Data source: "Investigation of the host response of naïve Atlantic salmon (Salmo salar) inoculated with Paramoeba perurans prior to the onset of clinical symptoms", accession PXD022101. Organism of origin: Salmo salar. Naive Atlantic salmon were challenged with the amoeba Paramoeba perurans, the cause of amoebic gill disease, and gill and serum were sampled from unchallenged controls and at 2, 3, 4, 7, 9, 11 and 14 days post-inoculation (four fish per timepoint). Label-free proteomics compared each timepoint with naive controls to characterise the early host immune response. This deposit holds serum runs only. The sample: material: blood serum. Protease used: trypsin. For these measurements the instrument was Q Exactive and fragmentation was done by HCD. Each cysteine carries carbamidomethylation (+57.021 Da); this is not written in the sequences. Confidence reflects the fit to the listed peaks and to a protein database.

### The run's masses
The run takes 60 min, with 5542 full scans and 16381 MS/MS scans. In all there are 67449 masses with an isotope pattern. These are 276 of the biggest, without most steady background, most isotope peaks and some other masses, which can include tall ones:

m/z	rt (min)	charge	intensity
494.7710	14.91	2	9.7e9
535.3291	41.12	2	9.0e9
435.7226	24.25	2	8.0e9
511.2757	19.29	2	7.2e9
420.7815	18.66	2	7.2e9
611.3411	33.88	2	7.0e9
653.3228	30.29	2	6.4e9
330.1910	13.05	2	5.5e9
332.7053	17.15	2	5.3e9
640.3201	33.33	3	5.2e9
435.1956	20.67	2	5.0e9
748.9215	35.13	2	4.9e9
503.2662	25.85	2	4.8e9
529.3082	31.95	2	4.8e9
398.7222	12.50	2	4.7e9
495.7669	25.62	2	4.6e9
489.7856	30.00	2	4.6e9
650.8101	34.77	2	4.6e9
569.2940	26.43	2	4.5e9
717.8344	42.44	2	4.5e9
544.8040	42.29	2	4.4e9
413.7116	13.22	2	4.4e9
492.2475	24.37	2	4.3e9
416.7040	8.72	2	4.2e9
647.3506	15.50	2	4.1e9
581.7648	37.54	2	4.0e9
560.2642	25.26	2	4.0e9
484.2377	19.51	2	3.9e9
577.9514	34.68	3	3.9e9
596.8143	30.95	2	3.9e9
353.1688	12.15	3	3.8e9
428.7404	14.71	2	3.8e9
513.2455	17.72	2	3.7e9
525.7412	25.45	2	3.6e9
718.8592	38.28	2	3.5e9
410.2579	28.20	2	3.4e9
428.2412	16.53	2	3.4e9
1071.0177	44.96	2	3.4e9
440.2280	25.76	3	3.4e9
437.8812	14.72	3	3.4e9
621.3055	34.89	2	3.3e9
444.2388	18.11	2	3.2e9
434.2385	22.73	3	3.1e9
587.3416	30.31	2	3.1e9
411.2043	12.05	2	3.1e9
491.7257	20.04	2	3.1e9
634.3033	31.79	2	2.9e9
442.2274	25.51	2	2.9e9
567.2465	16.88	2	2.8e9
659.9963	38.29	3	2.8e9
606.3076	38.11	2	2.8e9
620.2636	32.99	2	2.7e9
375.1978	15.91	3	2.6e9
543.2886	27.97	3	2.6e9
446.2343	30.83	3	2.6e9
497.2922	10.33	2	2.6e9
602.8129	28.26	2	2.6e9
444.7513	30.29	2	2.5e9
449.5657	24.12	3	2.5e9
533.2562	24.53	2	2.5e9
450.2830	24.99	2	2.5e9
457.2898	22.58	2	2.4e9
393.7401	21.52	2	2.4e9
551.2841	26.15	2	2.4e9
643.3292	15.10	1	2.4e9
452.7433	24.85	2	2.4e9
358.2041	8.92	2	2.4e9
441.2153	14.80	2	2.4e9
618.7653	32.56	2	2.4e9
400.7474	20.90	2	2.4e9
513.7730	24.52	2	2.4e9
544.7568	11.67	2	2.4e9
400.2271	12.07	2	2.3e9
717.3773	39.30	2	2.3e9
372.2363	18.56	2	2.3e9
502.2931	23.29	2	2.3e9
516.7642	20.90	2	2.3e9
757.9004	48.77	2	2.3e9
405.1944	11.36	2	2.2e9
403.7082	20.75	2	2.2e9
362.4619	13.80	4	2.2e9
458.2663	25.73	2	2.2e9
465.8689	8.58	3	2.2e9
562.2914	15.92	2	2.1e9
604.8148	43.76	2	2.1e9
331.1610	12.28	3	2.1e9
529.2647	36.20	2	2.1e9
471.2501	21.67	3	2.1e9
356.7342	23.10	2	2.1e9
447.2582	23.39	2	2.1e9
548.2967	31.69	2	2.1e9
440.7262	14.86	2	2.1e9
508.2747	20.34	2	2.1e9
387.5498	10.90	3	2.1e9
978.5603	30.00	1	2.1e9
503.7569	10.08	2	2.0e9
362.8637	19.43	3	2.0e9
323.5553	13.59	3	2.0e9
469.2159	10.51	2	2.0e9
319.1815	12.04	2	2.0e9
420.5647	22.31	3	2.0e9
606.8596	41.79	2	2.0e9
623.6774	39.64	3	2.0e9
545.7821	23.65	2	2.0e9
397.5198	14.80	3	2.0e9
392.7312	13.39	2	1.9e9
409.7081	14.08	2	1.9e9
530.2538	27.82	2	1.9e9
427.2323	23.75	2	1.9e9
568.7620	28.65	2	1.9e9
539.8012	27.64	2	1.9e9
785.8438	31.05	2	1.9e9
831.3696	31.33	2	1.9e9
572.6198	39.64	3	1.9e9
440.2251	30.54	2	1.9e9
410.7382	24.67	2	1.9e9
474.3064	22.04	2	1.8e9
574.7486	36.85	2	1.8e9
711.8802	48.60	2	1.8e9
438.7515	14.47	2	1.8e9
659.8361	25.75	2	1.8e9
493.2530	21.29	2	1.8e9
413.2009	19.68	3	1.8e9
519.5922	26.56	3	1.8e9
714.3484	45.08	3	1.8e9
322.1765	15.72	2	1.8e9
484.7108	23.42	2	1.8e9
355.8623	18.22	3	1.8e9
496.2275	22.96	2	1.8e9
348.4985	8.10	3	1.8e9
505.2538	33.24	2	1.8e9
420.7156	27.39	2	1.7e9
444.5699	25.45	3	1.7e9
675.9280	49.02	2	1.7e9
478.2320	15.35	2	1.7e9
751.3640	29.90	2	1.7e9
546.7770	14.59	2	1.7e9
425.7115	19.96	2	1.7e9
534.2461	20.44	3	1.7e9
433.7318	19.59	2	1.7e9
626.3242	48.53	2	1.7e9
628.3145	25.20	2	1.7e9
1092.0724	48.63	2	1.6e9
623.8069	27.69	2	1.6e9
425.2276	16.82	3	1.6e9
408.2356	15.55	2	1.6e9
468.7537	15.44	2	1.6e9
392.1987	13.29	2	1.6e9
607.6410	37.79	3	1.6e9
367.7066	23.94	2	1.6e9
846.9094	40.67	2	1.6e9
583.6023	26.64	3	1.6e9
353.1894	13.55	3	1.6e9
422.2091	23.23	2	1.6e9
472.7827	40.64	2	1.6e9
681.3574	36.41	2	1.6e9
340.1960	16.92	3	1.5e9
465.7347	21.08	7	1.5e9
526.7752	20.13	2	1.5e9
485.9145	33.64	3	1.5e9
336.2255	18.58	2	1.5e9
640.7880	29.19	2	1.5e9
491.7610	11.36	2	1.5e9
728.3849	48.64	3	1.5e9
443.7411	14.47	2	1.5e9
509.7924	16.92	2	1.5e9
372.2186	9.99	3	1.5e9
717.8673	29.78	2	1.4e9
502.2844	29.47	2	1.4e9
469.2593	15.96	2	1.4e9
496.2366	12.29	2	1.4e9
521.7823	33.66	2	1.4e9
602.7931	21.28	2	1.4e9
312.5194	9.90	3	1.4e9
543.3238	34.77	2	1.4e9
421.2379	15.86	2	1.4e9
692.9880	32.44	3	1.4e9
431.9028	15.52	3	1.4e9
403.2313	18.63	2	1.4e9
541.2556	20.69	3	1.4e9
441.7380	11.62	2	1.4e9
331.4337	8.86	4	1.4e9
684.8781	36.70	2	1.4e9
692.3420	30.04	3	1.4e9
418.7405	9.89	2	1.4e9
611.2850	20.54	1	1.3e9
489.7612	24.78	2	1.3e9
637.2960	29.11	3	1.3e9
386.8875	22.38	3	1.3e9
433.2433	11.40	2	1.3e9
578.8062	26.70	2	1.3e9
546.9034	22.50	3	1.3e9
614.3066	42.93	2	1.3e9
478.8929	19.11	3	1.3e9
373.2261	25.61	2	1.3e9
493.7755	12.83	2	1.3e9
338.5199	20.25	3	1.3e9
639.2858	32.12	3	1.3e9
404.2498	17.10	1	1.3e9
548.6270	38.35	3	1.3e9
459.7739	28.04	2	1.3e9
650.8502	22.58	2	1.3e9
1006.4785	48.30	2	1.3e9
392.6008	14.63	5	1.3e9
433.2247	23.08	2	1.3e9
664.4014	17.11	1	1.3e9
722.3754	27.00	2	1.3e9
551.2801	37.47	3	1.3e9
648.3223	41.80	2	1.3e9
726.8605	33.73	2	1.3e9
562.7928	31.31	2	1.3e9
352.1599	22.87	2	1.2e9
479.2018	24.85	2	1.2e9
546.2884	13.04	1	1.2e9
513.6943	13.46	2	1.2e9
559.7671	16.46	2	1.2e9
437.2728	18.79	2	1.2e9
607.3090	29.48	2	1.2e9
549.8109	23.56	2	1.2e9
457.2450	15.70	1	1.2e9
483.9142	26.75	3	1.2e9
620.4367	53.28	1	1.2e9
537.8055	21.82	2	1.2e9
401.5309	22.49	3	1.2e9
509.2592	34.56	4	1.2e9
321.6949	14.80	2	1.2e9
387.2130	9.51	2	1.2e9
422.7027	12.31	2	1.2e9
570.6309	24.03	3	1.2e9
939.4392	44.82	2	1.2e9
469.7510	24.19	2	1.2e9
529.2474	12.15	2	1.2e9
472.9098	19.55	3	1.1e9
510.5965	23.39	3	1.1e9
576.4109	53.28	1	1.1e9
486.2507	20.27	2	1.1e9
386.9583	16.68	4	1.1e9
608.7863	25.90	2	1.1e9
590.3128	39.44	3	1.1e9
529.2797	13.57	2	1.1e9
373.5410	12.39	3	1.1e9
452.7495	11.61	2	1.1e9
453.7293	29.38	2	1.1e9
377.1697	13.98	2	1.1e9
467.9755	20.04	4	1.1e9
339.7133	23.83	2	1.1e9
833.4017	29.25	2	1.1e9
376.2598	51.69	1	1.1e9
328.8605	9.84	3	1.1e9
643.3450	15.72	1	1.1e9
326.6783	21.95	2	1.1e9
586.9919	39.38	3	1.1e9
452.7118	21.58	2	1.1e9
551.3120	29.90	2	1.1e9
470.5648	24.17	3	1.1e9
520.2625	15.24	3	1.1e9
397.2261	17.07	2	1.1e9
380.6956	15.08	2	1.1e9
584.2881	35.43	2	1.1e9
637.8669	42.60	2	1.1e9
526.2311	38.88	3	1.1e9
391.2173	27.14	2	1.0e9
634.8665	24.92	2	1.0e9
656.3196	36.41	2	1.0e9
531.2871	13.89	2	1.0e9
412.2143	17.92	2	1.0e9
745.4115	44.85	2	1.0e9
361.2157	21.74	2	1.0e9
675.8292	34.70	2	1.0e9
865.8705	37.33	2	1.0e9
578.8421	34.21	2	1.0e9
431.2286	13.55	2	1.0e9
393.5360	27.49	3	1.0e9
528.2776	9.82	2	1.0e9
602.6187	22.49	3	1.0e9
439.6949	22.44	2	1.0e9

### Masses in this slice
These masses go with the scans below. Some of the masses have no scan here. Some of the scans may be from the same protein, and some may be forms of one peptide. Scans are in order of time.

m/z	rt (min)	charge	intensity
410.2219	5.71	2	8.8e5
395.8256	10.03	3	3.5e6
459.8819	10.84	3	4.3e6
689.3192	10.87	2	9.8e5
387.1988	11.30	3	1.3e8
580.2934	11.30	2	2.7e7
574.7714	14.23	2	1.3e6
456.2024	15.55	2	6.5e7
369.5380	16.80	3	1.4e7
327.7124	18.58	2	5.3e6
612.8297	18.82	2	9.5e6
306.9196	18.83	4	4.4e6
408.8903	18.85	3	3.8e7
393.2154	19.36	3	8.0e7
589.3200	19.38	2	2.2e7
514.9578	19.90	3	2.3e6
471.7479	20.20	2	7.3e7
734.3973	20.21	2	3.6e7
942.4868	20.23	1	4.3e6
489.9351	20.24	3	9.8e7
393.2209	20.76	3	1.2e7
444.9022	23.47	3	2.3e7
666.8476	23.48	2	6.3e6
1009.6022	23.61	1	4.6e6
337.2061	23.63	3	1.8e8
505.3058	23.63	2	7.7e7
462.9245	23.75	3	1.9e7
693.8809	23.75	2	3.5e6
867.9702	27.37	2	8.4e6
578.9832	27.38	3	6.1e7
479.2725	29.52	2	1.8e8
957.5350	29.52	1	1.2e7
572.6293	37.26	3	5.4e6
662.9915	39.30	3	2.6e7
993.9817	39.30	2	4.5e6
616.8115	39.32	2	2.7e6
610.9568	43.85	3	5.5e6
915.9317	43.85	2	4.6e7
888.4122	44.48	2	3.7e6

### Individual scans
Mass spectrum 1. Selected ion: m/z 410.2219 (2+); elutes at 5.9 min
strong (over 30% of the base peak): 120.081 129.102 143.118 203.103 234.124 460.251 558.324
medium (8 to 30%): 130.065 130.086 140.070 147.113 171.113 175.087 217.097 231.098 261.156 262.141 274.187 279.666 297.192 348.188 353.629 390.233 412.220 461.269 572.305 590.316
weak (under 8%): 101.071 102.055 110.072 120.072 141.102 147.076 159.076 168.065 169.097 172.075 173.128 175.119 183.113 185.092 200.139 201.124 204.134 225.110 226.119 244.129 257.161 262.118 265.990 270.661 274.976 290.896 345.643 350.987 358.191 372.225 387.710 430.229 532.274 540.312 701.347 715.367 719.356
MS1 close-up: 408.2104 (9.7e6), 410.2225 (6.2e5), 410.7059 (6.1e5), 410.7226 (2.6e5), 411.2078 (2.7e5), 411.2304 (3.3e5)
Marked peaks: 147.113: y1 | 262.141: y2 | 390.233: y3 | 461.269: y4 | 558.324: y5 | 279.666: y5++ | 262.118: b2 | 129.102: y1-H2O | 130.086: y1-NH3 | 244.129: y2-H2O | 372.225: y3-H2O | 540.312: y5-H2O | 270.661: y5-H2O++ | 234.124: a2 | 297.192: internal PAK | 412.220: internal PAKD | 120.081: imm. F
Possible sequences:
- NFPAKDK [95%]
Probable co-eluting peptide: TEELSGGK, 2+, precursor 410.71. Ions: 204.134: y2 | 231.098: b2 | 261.156: y3 | 348.188: y4 | 590.316: y6 | 719.356: y7

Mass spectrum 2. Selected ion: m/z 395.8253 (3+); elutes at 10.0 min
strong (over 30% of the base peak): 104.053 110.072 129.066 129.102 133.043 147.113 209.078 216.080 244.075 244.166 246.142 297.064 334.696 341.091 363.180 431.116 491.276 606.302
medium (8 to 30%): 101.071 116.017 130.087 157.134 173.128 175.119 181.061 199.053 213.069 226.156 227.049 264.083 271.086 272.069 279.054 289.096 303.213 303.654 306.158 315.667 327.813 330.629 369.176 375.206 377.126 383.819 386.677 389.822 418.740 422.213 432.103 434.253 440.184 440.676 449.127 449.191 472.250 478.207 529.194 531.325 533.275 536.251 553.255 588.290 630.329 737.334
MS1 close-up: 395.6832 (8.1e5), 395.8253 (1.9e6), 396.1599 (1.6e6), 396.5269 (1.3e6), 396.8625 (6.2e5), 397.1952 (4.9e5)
Marked peaks: 147.113: y1 | 303.213: y2 | 434.253: y3 | 491.276: y4 | 246.142: y4++ | 606.302: y5 | 303.654: y5++ | 737.334: y6 | 369.176: y6++ | 449.191: y7++ | 289.096: b2 | 449.127: b3 | 129.102: y1-H2O | 130.087: y1-NH3 | 588.290: y5-H2O | 440.184: y7-H2O++ | 440.676: y7-NH3++ | 271.086: b2-H2O | 272.069: b2-NH3 | 431.116: b3-H2O | 432.103: b3-NH3 | 101.071: a1 | 389.822: parent-H2O+++ | 104.053: imm. M | 133.043: imm. C(cam)
Possible sequences:
- QCCMDGMRK [99%]

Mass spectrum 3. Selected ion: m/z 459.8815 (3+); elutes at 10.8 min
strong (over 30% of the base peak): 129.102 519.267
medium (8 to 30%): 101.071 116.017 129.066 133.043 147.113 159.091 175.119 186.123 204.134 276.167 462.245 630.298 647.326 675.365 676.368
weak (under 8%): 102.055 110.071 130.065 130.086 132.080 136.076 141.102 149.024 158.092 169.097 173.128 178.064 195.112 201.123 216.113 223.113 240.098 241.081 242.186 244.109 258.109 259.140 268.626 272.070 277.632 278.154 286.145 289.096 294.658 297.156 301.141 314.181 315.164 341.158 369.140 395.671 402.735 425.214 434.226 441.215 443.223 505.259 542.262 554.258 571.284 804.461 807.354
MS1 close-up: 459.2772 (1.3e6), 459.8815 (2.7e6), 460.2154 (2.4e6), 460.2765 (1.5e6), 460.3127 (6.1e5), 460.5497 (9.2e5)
Marked peaks: 175.119: y1 | 276.167: y2 | 462.245: y3 | 519.267: y4 | 647.326: y5 | 807.354: y6 | 186.123: b2 | 314.181: b3 | 443.223: b4 | 571.284: b5 | 286.145: b5++ | 158.092: y1-NH3 | 259.140: y2-NH3 | 223.113: y3-NH3++ | 630.298: y5-NH3 | 315.164: y5-H2O++ | 395.671: y6-NH3++ | 169.097: b2-NH3 | 297.156: b3-NH3 | 425.214: b4-H2O | 554.258: b5-NH3 | 277.632: b5-NH3++ | 101.071: imm. Q | 102.055: imm. E | 133.043: imm. C(cam) | 159.091: imm. W
Possible sequences:
- GKQEQCQGWTR [99%]

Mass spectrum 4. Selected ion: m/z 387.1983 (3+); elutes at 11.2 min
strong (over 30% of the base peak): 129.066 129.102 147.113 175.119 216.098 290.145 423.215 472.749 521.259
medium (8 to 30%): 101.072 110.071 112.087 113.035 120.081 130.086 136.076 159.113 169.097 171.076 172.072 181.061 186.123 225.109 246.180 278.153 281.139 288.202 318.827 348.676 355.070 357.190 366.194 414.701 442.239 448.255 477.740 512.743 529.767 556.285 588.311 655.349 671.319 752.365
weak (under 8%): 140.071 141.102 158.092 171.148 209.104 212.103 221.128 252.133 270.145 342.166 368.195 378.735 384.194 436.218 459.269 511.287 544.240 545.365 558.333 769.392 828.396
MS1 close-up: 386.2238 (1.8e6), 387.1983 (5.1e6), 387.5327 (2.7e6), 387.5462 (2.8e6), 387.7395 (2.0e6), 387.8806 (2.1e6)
Marked peaks: 175.119: y1 | 290.145: y2 | 281.139: y4++ | 366.194: y6++ | 423.215: y7++ | 472.749: y8++ | 529.767: y9++ | 216.098: b2 | 158.092: y1-NH3 | 357.190: y6-H2O++ | 828.396: y7-NH3 | 414.701: y7-NH3++ | 521.259: y9-NH3++ | 172.072: internal NG | 442.239: internal GLRD | 112.087: imm. R-NH3
Possible sequences:
- TNVNGLRDDR [99%]

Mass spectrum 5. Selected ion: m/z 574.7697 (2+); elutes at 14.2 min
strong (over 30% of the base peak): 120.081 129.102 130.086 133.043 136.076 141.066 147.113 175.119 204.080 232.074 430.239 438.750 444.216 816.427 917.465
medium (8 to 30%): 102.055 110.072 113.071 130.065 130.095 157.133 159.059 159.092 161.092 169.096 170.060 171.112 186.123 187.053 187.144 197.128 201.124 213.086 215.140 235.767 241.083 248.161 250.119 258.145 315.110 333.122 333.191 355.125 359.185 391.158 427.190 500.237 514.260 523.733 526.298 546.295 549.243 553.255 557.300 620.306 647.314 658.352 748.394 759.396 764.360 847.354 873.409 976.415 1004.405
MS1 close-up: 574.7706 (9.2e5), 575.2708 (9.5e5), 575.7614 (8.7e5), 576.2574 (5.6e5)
Marked peaks: 175.119: y1 | 444.216: y4 | 557.300: y5 | 658.352: y6 | 759.396: y7 | 816.427: y8 | 917.465: y9 | 232.074: b2 | 333.122: b3 | 427.190: y4-NH3 | 315.110: b3-H2O | 133.043: a1 | 204.080: a2
Possible sequences:
- CATGTTLGPDR [99%]

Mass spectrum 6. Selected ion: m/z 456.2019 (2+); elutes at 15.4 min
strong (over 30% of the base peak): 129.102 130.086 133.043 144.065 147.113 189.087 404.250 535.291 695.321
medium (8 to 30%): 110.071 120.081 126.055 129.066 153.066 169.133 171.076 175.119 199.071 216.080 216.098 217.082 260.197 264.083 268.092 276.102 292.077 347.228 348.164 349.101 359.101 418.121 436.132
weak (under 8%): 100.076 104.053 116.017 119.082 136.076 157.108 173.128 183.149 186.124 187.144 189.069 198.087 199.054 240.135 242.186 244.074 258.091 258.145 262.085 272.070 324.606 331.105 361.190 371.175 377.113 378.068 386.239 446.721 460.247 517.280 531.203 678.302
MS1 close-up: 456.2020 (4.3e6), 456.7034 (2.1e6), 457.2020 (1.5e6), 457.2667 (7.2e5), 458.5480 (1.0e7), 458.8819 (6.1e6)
Marked peaks: 147.113: y1 | 260.197: y2 | 347.228: y3 | 404.250: y4 | 535.291: y5 | 695.321: y6 | 348.164: y6++ | 217.082: b2 | 377.113: b3 | 129.102: y1-H2O | 130.086: y1-NH3 | 242.186: y2-H2O | 386.239: y4-H2O | 517.280: y5-H2O | 199.071: b2-H2O | 359.101: b3-H2O | 189.087: a2 | 189.069: internal MG | 240.135: internal GSL-H2O | 244.074: internal TC-H2O | 258.091: internal MGS-H2O | 258.145: internal GSL | 262.085: internal TC | 264.083: internal CM-CO | 276.102: internal MGS | 292.077: internal CM | 349.101: internal CMG | 436.132: internal CMGS | 104.053: imm. M | 133.043: imm. C(cam)
Possible sequences:
- DTCMGSLK [99%]

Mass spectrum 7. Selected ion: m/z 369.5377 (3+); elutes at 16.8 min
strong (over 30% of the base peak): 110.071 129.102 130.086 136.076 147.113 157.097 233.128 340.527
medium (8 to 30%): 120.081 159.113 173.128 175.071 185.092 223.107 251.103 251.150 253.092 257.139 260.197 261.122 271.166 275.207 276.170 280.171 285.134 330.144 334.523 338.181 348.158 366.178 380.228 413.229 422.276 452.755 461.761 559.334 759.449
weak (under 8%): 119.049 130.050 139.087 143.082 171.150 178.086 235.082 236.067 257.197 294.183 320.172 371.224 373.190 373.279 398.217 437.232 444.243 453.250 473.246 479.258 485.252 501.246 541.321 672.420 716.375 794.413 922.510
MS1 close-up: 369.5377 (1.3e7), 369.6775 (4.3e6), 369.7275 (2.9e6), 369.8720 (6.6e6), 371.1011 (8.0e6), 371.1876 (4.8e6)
Marked peaks: 147.113: y1 | 275.207: y2 | 422.276: y3 | 559.334: y4 | 280.171: y4++ | 672.420: y5 | 759.449: y6 | 380.228: y6++ | 922.510: y7 | 461.761: y7++ | 340.527: y8+++ | 185.092: b2 | 348.158: b3 | 129.102: y1-H2O | 130.086: y1-NH3 | 257.197: y2-H2O | 541.321: y4-H2O | 371.224: y6-H2O++ | 452.755: y7-H2O++ | 453.250: y7-NH3++ | 330.144: b3-H2O | 157.097: a2 | 223.107: internal YS-CO | 233.128: internal PY-CO | 251.103: internal YS | 251.150: internal IH | 257.139: internal HF-CO | 261.122: internal PY | 276.170: internal FK | 285.134: internal HF | 320.172: internal SIH-H2O | 338.181: internal SIH | 398.217: internal IHF | 413.229: internal HFK | 485.252: internal SIHF | 501.246: internal YSIH | 110.071: imm. H | 120.081: imm. F | 136.076: imm. Y
Possible sequences:
- SPYSIHFKK [99%]

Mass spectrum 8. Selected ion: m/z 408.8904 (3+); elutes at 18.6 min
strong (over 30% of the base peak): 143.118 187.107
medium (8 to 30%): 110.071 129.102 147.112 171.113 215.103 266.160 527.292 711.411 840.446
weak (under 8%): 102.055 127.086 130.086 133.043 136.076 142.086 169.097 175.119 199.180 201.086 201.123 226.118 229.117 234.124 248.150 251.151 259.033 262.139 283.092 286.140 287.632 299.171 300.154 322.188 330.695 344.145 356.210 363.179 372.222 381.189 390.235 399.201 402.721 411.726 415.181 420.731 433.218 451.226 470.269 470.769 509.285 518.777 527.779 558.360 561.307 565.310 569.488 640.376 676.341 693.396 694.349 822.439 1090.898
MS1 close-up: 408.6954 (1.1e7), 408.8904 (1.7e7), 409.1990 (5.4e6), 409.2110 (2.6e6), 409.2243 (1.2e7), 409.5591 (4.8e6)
Marked peaks: 147.112: y1 | 262.139: y2 | 390.235: y3 | 527.292: y4 | 640.376: y5 | 711.411: y6 | 356.210: y6++ | 420.731: y7++ | 470.269: y8++ | 527.779: y9++ | 171.113: b2 | 286.140: b3 | 129.102: y1-H2O | 130.086: y1-NH3 | 372.222: y3-H2O | 187.107: y3-NH3++ | 509.285: y4-H2O | 693.396: y6-H2O | 822.439: y7-H2O | 411.726: y7-H2O++ | 518.777: y9-H2O++ | 143.118: a2 | 201.086: internal EA | 201.123: internal ID-CO | 215.103: internal DV | 229.117: internal ID | 251.151: internal LH | 266.160: internal HK | 300.154: internal VEA | 322.188: internal ALH | 344.145: internal DVE | 381.189: internal HKD | 415.181: internal DVEA | 451.226: internal EALH | 102.055: imm. E | 110.071: imm. H | 470.769: y8++ M+1
Possible sequences:
- GIDVEALHKDK [99%]

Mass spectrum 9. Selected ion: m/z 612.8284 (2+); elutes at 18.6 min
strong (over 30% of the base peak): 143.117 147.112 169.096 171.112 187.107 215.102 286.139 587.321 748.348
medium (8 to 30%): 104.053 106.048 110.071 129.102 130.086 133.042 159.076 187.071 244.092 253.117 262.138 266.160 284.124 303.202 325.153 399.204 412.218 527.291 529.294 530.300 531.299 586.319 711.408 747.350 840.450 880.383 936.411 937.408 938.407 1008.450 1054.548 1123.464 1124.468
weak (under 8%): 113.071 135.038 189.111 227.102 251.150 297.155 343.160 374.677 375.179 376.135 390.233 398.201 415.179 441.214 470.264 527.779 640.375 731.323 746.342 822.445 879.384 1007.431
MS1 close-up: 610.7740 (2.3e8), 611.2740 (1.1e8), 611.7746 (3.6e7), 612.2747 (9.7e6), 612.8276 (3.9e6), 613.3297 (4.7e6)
Same neutral mass as scan 8, at another charge and at about the same time. The peaks in common include scan 8's y1, y2, y3, y4, y5, y6, y8++ and y9++.
Marked peaks: 147.112: y1 | 262.138: y2 | 390.233: y3 | 527.291: y4 | 640.375: y5 | 711.408: y6 | 840.450: y7 | 470.264: y8++ | 1054.548: y9 | 527.779: y9++ | 171.112: b2 | 286.139: b3 | 129.102: y1-H2O | 130.086: y1-NH3 | 822.445: y7-H2O | 412.218: y7-NH3++ | 143.117: a2 | 415.179: internal DVEA | 110.071: imm. H
Possible sequences:
- GIDVEALHKDK [90%]

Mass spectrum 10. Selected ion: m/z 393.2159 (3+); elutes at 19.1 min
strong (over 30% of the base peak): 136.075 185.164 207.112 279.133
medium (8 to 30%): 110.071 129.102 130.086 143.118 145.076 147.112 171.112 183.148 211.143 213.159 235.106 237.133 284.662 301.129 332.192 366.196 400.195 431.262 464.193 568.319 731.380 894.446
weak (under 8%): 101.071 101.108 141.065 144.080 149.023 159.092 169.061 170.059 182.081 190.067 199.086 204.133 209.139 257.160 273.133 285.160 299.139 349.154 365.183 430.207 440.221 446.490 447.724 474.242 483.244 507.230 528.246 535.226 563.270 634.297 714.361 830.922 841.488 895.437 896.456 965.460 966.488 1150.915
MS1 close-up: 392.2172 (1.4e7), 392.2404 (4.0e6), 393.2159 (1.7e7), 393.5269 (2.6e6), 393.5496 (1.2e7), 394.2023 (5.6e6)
Marked peaks: 147.112: y1 | 332.192: y3 | 431.262: y4 | 568.319: y5 | 284.662: y5++ | 731.380: y6 | 366.196: y6++ | 894.446: y7 | 447.724: y7++ | 483.244: y8++ | 213.159: b2 | 129.102: y1-H2O | 130.086: y1-NH3 | 257.160: y2-H2O | 714.361: y6-NH3 | 185.164: a2 | 143.118: internal VA-CO | 171.112: internal VA | 207.112: internal AY-CO | 209.139: internal HV-CO | 235.106: internal AY | 237.133: internal HV | 273.133: internal YH-CO | 301.129: internal YH | 400.195: internal YHV | 464.193: internal YYH | 535.226: internal AYYH | 101.071: imm. Q | 101.108: imm. K | 110.071: imm. H | 136.075: imm. Y
Possible sequences:
- IVAYYHVGQK [99%]

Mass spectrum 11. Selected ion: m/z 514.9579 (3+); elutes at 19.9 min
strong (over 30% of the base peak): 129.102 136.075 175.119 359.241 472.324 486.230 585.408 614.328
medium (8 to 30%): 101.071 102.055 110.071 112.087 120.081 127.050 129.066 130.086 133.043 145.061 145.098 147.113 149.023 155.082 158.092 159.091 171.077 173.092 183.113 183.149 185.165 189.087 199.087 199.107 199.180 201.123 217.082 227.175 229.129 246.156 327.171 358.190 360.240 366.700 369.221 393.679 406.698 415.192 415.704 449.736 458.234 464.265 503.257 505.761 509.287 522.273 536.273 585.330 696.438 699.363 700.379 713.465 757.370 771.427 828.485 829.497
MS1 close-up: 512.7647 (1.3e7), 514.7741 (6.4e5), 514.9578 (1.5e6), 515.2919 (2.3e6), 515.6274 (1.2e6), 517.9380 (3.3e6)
Marked peaks: 175.119: y1 | 246.156: y2 | 359.241: y3 | 472.324: y4 | 585.408: y5 | 713.465: y6 | 828.485: y7 | 415.192: b3 | 486.230: b4 | 614.328: b5 | 358.190: b6++ | 415.704: b7++ | 536.273: b9++ | 158.092: y1-NH3 | 229.129: y2-NH3 | 696.438: y6-NH3 | 406.698: b7-H2O++ | 458.234: a4 | 509.287: parent-NH3+++ | 189.087: internal TD-CO | 199.180: internal LI-CO | 217.082: internal TD | 227.175: internal LI | 101.071: imm. Q | 102.055: imm. E | 112.087: imm. R-NH3
Possible sequences:
- REEAKTDQLILAR [99%]

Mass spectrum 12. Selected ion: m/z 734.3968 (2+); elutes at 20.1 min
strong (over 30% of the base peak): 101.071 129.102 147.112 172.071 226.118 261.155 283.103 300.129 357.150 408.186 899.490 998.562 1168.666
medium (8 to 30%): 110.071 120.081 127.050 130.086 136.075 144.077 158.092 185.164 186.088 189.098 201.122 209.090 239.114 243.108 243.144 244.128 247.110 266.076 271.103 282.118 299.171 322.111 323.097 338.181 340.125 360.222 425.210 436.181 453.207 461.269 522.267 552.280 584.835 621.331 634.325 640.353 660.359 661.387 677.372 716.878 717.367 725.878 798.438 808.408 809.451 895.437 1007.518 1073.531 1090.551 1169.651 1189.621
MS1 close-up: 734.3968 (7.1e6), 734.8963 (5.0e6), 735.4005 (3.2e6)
Marked peaks: 147.112: y1 | 261.155: y2 | 360.222: y3 | 461.269: y4 | 661.387: y6 | 798.438: y7 | 899.490: y8 | 998.562: y9 | 1168.666: y11 | 584.835: y11++ | 677.372: y13++ | 172.071: b2 | 300.129: b3 | 357.150: b4 | 1007.518: b10 | 129.102: y1-H2O | 130.086: y1-NH3 | 243.144: y2-H2O | 244.128: y2-NH3 | 640.353: y12-NH3++ | 282.118: b3-H2O | 283.103: b3-NH3 | 340.125: b4-NH3 | 453.207: b5-NH3 | 552.280: b6-NH3 | 1090.551: b11-H2O | 1189.621: b12-H2O | 144.077: a2 | 725.878: parent-NH3++ | 158.092: internal GQ-CO | 186.088: internal GQ | 201.122: internal VT | 239.114: internal TH | 243.108: internal GQG | 299.171: internal QGL | 338.181: internal VTH | 425.210: internal VTHS | 101.071: imm. Q | 110.071: imm. H
Possible sequences:
- NGQGLVTHSLTVNK [99%]

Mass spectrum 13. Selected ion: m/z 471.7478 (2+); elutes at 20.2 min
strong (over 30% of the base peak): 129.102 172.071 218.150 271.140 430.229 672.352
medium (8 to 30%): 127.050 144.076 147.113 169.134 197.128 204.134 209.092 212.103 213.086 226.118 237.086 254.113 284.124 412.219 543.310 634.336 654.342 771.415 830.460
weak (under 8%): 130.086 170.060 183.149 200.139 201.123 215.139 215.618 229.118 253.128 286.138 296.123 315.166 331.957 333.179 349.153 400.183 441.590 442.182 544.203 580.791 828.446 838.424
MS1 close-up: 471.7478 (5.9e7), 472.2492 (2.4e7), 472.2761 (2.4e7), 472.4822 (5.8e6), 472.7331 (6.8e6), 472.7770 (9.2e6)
Marked peaks: 147.113: y1 | 218.150: y2 | 333.179: y3 | 430.229: y4 | 215.618: y4++ | 543.310: y5 | 672.352: y6 | 828.446: y8 | 172.071: b2 | 271.140: b3 | 400.183: b4 | 129.102: y1-H2O | 130.086: y1-NH3 | 200.139: y2-H2O | 201.123: y2-NH3 | 315.166: y3-H2O | 412.219: y4-H2O | 654.342: y6-H2O | 253.128: b3-H2O | 254.113: b3-NH3 | 144.076: a2 | 213.086: internal PD | 229.118: internal VE | 284.124: internal PDA | 286.138: internal GVE
Possible sequences:
- NGVEIPDAK [99%]

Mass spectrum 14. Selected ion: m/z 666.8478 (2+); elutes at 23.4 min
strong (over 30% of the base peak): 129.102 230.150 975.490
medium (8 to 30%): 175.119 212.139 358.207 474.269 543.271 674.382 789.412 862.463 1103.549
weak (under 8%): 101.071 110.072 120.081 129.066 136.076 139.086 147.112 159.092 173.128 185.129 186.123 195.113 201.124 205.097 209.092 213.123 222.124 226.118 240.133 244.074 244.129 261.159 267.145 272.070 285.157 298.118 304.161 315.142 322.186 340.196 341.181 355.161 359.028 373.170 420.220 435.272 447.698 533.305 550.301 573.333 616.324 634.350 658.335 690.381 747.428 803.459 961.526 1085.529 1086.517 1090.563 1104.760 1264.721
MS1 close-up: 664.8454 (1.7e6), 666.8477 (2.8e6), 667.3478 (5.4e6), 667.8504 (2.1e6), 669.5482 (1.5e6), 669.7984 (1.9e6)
Marked peaks: 175.119: y1 | 304.161: y2 | 474.269: y4 | 573.333: y5 | 674.382: y6 | 789.412: y7 | 975.490: y8 | 1103.549: y9 | 616.324: y10++ | 230.150: b2 | 358.207: b3 | 1085.529: y9-H2O | 1086.517: y9-NH3 | 543.271: y9-H2O++ | 212.139: b2-H2O | 213.123: b2-NH3 | 340.196: b3-H2O | 341.181: b3-NH3 | 658.335: parent-NH3++ | 173.128: internal TV-CO | 201.124: internal TV | 101.071: imm. Q | 159.092: imm. W
Possible sequences:
- TKQWDTVGLER [99%]
Probable co-eluting peptide: DKEVDITIGSTR, 2+, precursor 667.35. Ions: 244.129: b2 | 373.170: b3 | 420.220: y4 | 533.305: y5 | 634.350: y6 | 862.463: y8 | 961.526: y9

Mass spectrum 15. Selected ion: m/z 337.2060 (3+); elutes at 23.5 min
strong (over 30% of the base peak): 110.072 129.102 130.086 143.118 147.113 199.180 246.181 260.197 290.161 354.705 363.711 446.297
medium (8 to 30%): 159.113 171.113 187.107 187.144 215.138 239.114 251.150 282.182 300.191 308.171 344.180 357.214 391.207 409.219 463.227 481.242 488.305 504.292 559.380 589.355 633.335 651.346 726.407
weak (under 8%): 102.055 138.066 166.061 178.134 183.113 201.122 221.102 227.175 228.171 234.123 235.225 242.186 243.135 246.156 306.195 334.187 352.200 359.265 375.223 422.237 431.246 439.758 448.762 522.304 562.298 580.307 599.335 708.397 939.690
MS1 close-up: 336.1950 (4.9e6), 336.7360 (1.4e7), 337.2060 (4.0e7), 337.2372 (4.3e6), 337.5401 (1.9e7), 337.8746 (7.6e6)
Marked peaks: 147.113: y1 | 246.181: y2 | 375.223: y3 | 488.305: y4 | 589.355: y5 | 726.407: y6 | 363.711: y6++ | 448.762: y8++ | 171.113: b2 | 522.304: b5 | 129.102: y1-H2O | 130.086: y1-NH3 | 228.171: y2-H2O | 357.214: y3-H2O | 708.397: y6-H2O | 354.705: y6-H2O++ | 439.758: y8-H2O++ | 504.292: b5-H2O | 143.118: a2 | 187.144: internal TI-CO | 215.138: internal TI | 221.102: internal HT-H2O | 239.114: internal HT | 243.135: internal IE | 251.150: internal LH | 308.171: internal GLH | 334.187: internal LHT-H2O | 344.180: internal TIE | 352.200: internal LHT | 409.219: internal GLHT | 481.242: internal HTIE | 102.055: imm. E | 110.072: imm. H
Possible sequences:
- LGLHTIEVK [99%]

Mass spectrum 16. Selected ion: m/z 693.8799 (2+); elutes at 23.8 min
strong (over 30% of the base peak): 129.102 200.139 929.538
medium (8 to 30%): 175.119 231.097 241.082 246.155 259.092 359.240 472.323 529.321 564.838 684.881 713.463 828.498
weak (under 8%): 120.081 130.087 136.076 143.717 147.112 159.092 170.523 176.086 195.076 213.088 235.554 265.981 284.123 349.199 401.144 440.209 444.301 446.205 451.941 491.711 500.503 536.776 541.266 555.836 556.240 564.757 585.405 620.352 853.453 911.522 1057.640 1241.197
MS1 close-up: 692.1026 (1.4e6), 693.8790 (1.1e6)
Compared with scan 11, the neutral mass is about 156.11 Da lighter. The peaks in common include that scan's y1, y2, y3, y4, y5, y6 and y7. Shifted by that mass: scan 11's b3 to 259.092 (b2 here).
Marked peaks: 175.119: y1 | 246.155: y2 | 359.240: y3 | 472.323: y4 | 585.405: y5 | 713.463: y6 | 828.498: y7 | 929.538: y8 | 1057.640: y9 | 529.321: y9++ | 564.838: y10++ | 259.092: b2 | 911.522: y8-H2O | 555.836: y10-H2O++ | 620.352: y11-H2O++ | 241.082: b2-H2O | 440.209: b4-H2O | 541.266: b5-H2O | 231.097: a2 | 684.881: parent-H2O++ | 200.139: internal AK
Possible sequences:
- EEAKTDQLILAR [99%]

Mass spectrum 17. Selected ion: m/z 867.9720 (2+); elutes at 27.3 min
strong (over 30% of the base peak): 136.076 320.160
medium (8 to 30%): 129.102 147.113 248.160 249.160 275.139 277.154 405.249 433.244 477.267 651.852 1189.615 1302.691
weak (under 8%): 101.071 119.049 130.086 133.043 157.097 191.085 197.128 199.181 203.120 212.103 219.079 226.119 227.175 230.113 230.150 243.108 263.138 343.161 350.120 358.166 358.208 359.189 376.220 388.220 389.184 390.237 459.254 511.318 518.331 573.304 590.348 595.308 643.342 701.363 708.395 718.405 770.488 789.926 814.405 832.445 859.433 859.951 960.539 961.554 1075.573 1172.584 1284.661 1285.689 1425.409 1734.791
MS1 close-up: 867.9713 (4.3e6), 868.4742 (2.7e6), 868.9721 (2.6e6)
Marked peaks: 147.113: y1 | 248.160: y2 | 376.220: y3 | 477.267: y4 | 590.348: y5 | 718.405: y6 | 832.445: y7 | 960.539: y8 | 1075.573: y9 | 1189.615: y10 | 595.308: y10++ | 1302.691: y11 | 651.852: y11++ | 708.395: y12++ | 789.926: y13++ | 157.097: b2 | 320.160: b3 | 433.244: b4 | 573.304: b10++ | 130.086: y1-NH3 | 230.150: y2-H2O | 358.208: y3-H2O | 359.189: y3-NH3 | 459.254: y4-H2O | 1172.584: y10-NH3 | 1285.689: y11-NH3 | 643.342: b6-NH3 | 129.102: a2 | 405.249: a4 | 199.181: internal IL-CO | 212.103: internal TQ-H2O | 227.175: internal IL | 230.113: internal TQ | 243.108: internal NQ | 249.160: internal YI-CO | 263.138: internal VY | 277.154: internal YI | 343.161: internal LND | 390.237: internal YIL | 101.071: imm. Q | 136.076: imm. Y
Possible sequences:
- GVYILNDKNQLTQTK [99%]

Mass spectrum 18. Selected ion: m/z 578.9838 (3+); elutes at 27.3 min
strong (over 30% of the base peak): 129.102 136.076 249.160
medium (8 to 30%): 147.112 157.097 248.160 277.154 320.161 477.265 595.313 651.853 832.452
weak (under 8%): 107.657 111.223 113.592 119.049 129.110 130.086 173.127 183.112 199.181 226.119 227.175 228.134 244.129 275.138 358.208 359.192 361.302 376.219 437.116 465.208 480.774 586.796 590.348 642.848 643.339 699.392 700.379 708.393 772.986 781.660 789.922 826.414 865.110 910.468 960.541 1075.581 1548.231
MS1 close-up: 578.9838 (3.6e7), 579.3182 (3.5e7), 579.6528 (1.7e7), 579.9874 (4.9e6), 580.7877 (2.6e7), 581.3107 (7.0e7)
The same neutral mass as scan 17, at another charge and at about the same time. Shared peaks include that scan's y5, y7, y8, y9, y10++, y11++, y12++ and y13++.
Marked peaks: 147.112: y1 | 248.160: y2 | 376.219: y3 | 477.265: y4 | 590.348: y5 | 832.452: y7 | 960.541: y8 | 480.774: y8++ | 1075.581: y9 | 595.313: y10++ | 651.853: y11++ | 708.393: y12++ | 789.922: y13++ | 157.097: b2 | 320.161: b3 | 130.086: y1-NH3 | 358.208: y3-H2O | 359.192: y3-NH3 | 586.796: y10-NH3++ | 642.848: y11-H2O++ | 699.392: y12-H2O++ | 643.339: b6-NH3 | 129.102: a2 | 199.181: internal IL-CO | 227.175: internal IL | 228.134: internal LN | 244.129: internal DK | 249.160: internal YI-CO | 277.154: internal YI | 136.076: imm. Y
Possible sequences:
- GVYILNDKNQLTQTK [99%]

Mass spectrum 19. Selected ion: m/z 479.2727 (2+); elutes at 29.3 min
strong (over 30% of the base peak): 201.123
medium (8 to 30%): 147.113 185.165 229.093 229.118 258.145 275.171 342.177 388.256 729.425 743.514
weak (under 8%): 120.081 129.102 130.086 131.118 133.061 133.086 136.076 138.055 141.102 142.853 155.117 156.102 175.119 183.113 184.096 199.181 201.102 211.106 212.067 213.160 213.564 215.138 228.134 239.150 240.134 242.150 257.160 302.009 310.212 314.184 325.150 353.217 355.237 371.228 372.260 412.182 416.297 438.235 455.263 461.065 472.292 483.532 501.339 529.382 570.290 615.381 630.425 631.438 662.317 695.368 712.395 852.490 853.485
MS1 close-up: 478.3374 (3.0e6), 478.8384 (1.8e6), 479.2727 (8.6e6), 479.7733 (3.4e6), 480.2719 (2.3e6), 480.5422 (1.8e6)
Marked peaks: 147.113: y1 | 275.171: y2 | 388.256: y3 | 501.339: y4 | 615.381: y5 | 729.425: y6 | 229.118: b2 | 570.290: b5 | 129.102: y1-H2O | 130.086: y1-NH3 | 257.160: y2-H2O | 258.145: y2-NH3 | 371.228: y3-NH3 | 712.395: y6-NH3 | 211.106: b2-H2O | 325.150: b3-H2O | 201.123: a2 | 228.134: internal IN | 229.093: internal NN | 242.150: internal LQ | 342.177: internal INN | 455.263: internal INNL
Possible sequences:
- DINNLLQK [99%]

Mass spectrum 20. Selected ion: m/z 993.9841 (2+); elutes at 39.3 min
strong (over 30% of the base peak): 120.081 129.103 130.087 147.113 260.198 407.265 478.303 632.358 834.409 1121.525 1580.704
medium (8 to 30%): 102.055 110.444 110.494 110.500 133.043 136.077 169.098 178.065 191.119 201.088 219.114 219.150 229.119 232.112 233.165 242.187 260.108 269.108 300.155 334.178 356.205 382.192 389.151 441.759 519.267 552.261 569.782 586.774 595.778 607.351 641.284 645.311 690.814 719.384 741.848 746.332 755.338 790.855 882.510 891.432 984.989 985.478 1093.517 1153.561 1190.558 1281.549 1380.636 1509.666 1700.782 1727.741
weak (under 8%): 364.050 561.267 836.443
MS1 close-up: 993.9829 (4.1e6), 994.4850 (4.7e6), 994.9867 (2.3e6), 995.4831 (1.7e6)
Marked peaks: 147.113: y1 | 260.198: y2 | 407.265: y3 | 478.303: y4 | 607.351: y5 | 1153.561: y10 | 356.205: b3 | 519.267: b4 | 632.358: b5 | 719.384: b6 | 834.409: b7 | 891.432: b8 | 1121.525: b10 | 561.267: b10++ | 1281.549: b11 | 641.284: b11++ | 1380.636: b12 | 690.814: b12++ | 1509.666: b13 | 755.338: b13++ | 1580.704: b14 | 790.855: b14++ | 129.103: y1-H2O | 130.087: y1-NH3 | 242.187: y2-H2O | 552.261: b10-H2O++ | 746.332: b13-H2O++ | 984.989: parent-H2O++ | 985.478: parent-NH3++ | 191.119: internal AF-CO | 201.088: internal EA | 219.114: internal AF | 229.119: internal VE | 232.112: internal CV-CO | 260.108: internal CV | 300.155: internal VEA | 389.151: internal ECV | 102.055: imm. E | 120.081: imm. F | 133.043: imm. C(cam) | 136.077: imm. Y
Possible sequences:
- RAQYISDGTECVEAFLK [99%]

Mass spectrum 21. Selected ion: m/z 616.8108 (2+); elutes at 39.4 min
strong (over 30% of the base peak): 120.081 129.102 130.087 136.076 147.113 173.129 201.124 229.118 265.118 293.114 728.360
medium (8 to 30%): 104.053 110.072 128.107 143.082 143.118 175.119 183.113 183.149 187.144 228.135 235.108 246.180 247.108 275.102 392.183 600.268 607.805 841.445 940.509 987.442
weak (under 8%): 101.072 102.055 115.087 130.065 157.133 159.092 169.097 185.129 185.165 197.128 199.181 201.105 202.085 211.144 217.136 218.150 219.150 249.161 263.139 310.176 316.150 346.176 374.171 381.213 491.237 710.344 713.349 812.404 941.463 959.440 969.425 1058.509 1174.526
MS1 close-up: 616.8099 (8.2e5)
Marked peaks: 147.113: y1 | 246.180: y2 | 728.360: y6 | 841.445: y7 | 940.509: y8 | 293.114: b2 | 392.183: b3 | 987.442: b8 | 129.102: y1-H2O | 130.087: y1-NH3 | 710.344: y6-H2O | 275.102: b2-H2O | 374.171: b3-H2O | 969.425: b8-H2O | 102.055: a1 | 265.118: a2 | 607.805: parent-H2O++ | 183.149: internal LP-CO | 211.144: internal LP | 235.108: internal SF | 263.139: internal YV | 120.081: imm. F | 136.076: imm. Y
Possible sequences:
- EYVLPSFEVK plus a sodium ion in place of a proton (+21.982 Da), site not determined [90%]

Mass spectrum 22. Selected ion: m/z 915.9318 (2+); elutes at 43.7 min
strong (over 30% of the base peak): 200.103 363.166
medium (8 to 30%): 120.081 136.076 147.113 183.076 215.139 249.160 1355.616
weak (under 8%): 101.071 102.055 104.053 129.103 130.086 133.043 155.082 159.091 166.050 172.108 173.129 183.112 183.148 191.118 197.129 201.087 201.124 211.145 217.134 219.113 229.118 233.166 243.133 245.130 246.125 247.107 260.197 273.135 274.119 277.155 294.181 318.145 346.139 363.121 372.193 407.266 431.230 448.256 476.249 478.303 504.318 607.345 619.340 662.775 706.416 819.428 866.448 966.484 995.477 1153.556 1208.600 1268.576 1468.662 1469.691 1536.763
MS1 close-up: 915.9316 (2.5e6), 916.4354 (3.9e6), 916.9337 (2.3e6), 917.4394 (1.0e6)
Against scan 20, the neutral mass is about 156.10 Da lighter. The peaks in common include that scan's y1, y2, y3, y4, y5 and y10. Moved by the same mass: that scan's b3 to 200.103 (b2 here), b4 to 363.166 (b3 here), b5 to 476.249 (b4 here).
Marked peaks: 147.113: y1 | 260.197: y2 | 407.266: y3 | 478.303: y4 | 607.345: y5 | 706.416: y6 | 866.448: y7 | 1153.556: y10 | 1268.576: y11 | 1355.616: y12 | 200.103: b2 | 363.166: b3 | 476.249: b4 | 129.103: y1-H2O | 130.086: y1-NH3 | 183.076: b2-NH3 | 346.139: b3-NH3 | 172.108: a2 | 448.256: a4 | 173.129: internal IS-CO | 183.112: internal IS-H2O | 191.118: internal AF-CO | 201.087: internal EA | 201.124: internal IS | 219.113: internal AF | 229.118: internal VE | 249.160: internal YI-CO | 277.155: internal YI | 101.071: imm. Q | 102.055: imm. E | 120.081: imm. F | 133.043: imm. C(cam) | 136.076: imm. Y
Possible sequences:
- AQYISDGTECVEAFLK [99%]

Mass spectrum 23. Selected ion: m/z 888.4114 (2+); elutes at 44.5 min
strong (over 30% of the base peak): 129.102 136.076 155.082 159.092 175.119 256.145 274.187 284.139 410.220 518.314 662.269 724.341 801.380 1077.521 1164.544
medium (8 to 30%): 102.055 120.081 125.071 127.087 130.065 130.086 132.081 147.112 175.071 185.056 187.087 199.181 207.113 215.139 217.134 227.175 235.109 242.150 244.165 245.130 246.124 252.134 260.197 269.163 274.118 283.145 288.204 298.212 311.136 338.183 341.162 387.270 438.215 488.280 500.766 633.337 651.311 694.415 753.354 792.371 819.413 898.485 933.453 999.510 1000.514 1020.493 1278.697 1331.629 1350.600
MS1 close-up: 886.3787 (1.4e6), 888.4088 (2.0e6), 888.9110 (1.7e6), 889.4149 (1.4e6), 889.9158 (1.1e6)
Marked peaks: 175.119: y1 | 274.187: y2 | 387.270: y3 | 518.314: y4 | 633.337: y5 | 819.413: y6 | 933.453: y7 | 1020.493: y8 | 1077.521: y9 | 1164.544: y10 | 1350.600: y11 | 724.341: y12++ | 801.380: y14++ | 175.071: b2 | 792.371: y14-H2O++ | 311.136: b4-H2O | 252.134: internal PGP | 341.162: internal GPW | 438.215: internal PGPW | 159.092: imm. W
Possible sequences:
- SSPGPWSGSNWDMIVR [99%]

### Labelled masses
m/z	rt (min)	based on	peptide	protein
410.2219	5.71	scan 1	NFPAKDK	Complement C3 isoform X1 (A0A1S3L7F1)
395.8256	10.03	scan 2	QCCMDGMRK	Complement C3 isoform X1 (A0A1S3L7F1)
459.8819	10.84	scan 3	GKQEQCQGWTR	APOF
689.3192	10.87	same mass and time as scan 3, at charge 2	GKQEQCQGWTR	APOF
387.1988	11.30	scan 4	TNVNGLRDDR	Complement C3 isoform X1 (A0A1S3L7F1)
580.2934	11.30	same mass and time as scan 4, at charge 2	TNVNGLRDDR	Complement C3 isoform X1 (A0A1S3L7F1)
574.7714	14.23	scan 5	CATGTTLGPDR	oit3
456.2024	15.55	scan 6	DTCMGSLK	Complement C3 isoform X1 (A0A1S3L7F1)
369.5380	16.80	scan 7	SPYSIHFKK	Complement C3 isoform X1 (A0A1S3L7F1)
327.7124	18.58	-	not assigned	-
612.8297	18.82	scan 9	GIDVEALHKDK	Complement C3 isoform X1 (A0A1S3L7F1)
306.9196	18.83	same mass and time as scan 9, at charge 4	GIDVEALHKDK	Complement C3 isoform X1 (A0A1S3L7F1)
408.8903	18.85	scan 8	GIDVEALHKDK	Complement C3 isoform X1 (A0A1S3L7F1)
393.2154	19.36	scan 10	IVAYYHVGQK	Complement C3 isoform X1 (A0A1S3L7F1)
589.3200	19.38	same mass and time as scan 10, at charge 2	IVAYYHVGQK	Complement C3 isoform X1 (A0A1S3L7F1)
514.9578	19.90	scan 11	REEAKTDQLILAR	Complement C3 isoform X1 (A0A1S3L7F1)
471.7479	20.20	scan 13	NGVEIPDAK	B2MG
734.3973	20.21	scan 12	NGQGLVTHSLTVNK	Complement C3 isoform X1 (A0A1S3L7F1)
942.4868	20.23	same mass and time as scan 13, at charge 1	NGVEIPDAK	B2MG
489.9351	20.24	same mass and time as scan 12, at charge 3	NGQGLVTHSLTVNK	Complement C3 isoform X1 (A0A1S3L7F1)
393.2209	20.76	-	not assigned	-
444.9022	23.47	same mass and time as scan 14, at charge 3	TKQWDTVGLER	Complement C3 isoform X1 (A0A1S3L7F1)
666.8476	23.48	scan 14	TKQWDTVGLER	Complement C3 isoform X1 (A0A1S3L7F1)
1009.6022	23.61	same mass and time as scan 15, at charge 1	LGLHTIEVK	Complement C3 isoform X1 (A0A1S3L7F1)
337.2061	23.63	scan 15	LGLHTIEVK	Complement C3 isoform X1 (A0A1S3L7F1)
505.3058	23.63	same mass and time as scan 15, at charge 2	LGLHTIEVK	Complement C3 isoform X1 (A0A1S3L7F1)
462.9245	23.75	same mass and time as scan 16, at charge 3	EEAKTDQLILAR	Complement C3 isoform X1 (A0A1S3L7F1)
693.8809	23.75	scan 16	EEAKTDQLILAR	Complement C3 isoform X1 (A0A1S3L7F1)
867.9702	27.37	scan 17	GVYILNDKNQLTQTK	Complement C3 isoform X1 (A0A1S3L7F1)
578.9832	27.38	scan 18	GVYILNDKNQLTQTK	Complement C3 isoform X1 (A0A1S3L7F1)
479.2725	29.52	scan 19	DINNLLQK	Complement C3 isoform X1 (A0A1S3L7F1)
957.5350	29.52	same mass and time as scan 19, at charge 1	DINNLLQK	Complement C3 isoform X1 (A0A1S3L7F1)
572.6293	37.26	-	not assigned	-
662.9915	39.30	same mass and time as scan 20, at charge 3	RAQYISDGTECVEAFLK	Complement C3 isoform X1 (A0A1S3L7F1)
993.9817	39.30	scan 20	RAQYISDGTECVEAFLK	Complement C3 isoform X1 (A0A1S3L7F1)
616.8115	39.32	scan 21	EYVLPSFEVK + a sodium ion in place of a proton (+21.982 Da) (site open)	Complement C3 isoform X1 (A0A1S3L7F1)
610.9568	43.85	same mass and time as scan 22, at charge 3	AQYISDGTECVEAFLK	Complement C3 isoform X1 (A0A1S3L7F1)
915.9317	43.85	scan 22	AQYISDGTECVEAFLK	Complement C3 isoform X1 (A0A1S3L7F1)
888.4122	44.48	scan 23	SSPGPWSGSNWDMIVR	oit3

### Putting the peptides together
- Scans 1, 2, 4, 6, 7, 8, 9, 10, 11, 12, 14, 15, 16, 17, 18, 19, 20, 21 and 22: 17 peptides of Complement C3 isoform X1 (LOC106564830, A0A1S3L7F1). These scans cover residues 62-68, 226-235, 312-319, 348-356, 383-393, 424-433, 508-521, 529-538, 551-558, 594-608, 684-692, 702-718, 727-739, 897-905 and 1021-1031 of its 1652 residues.
- Scans 5 and 23: 2 peptides of Oncoprotein-induced transcript 3 protein (oit3, A0ABM3DHJ1). These scans cover residues 168-178 and 336-351 of its 549 residues.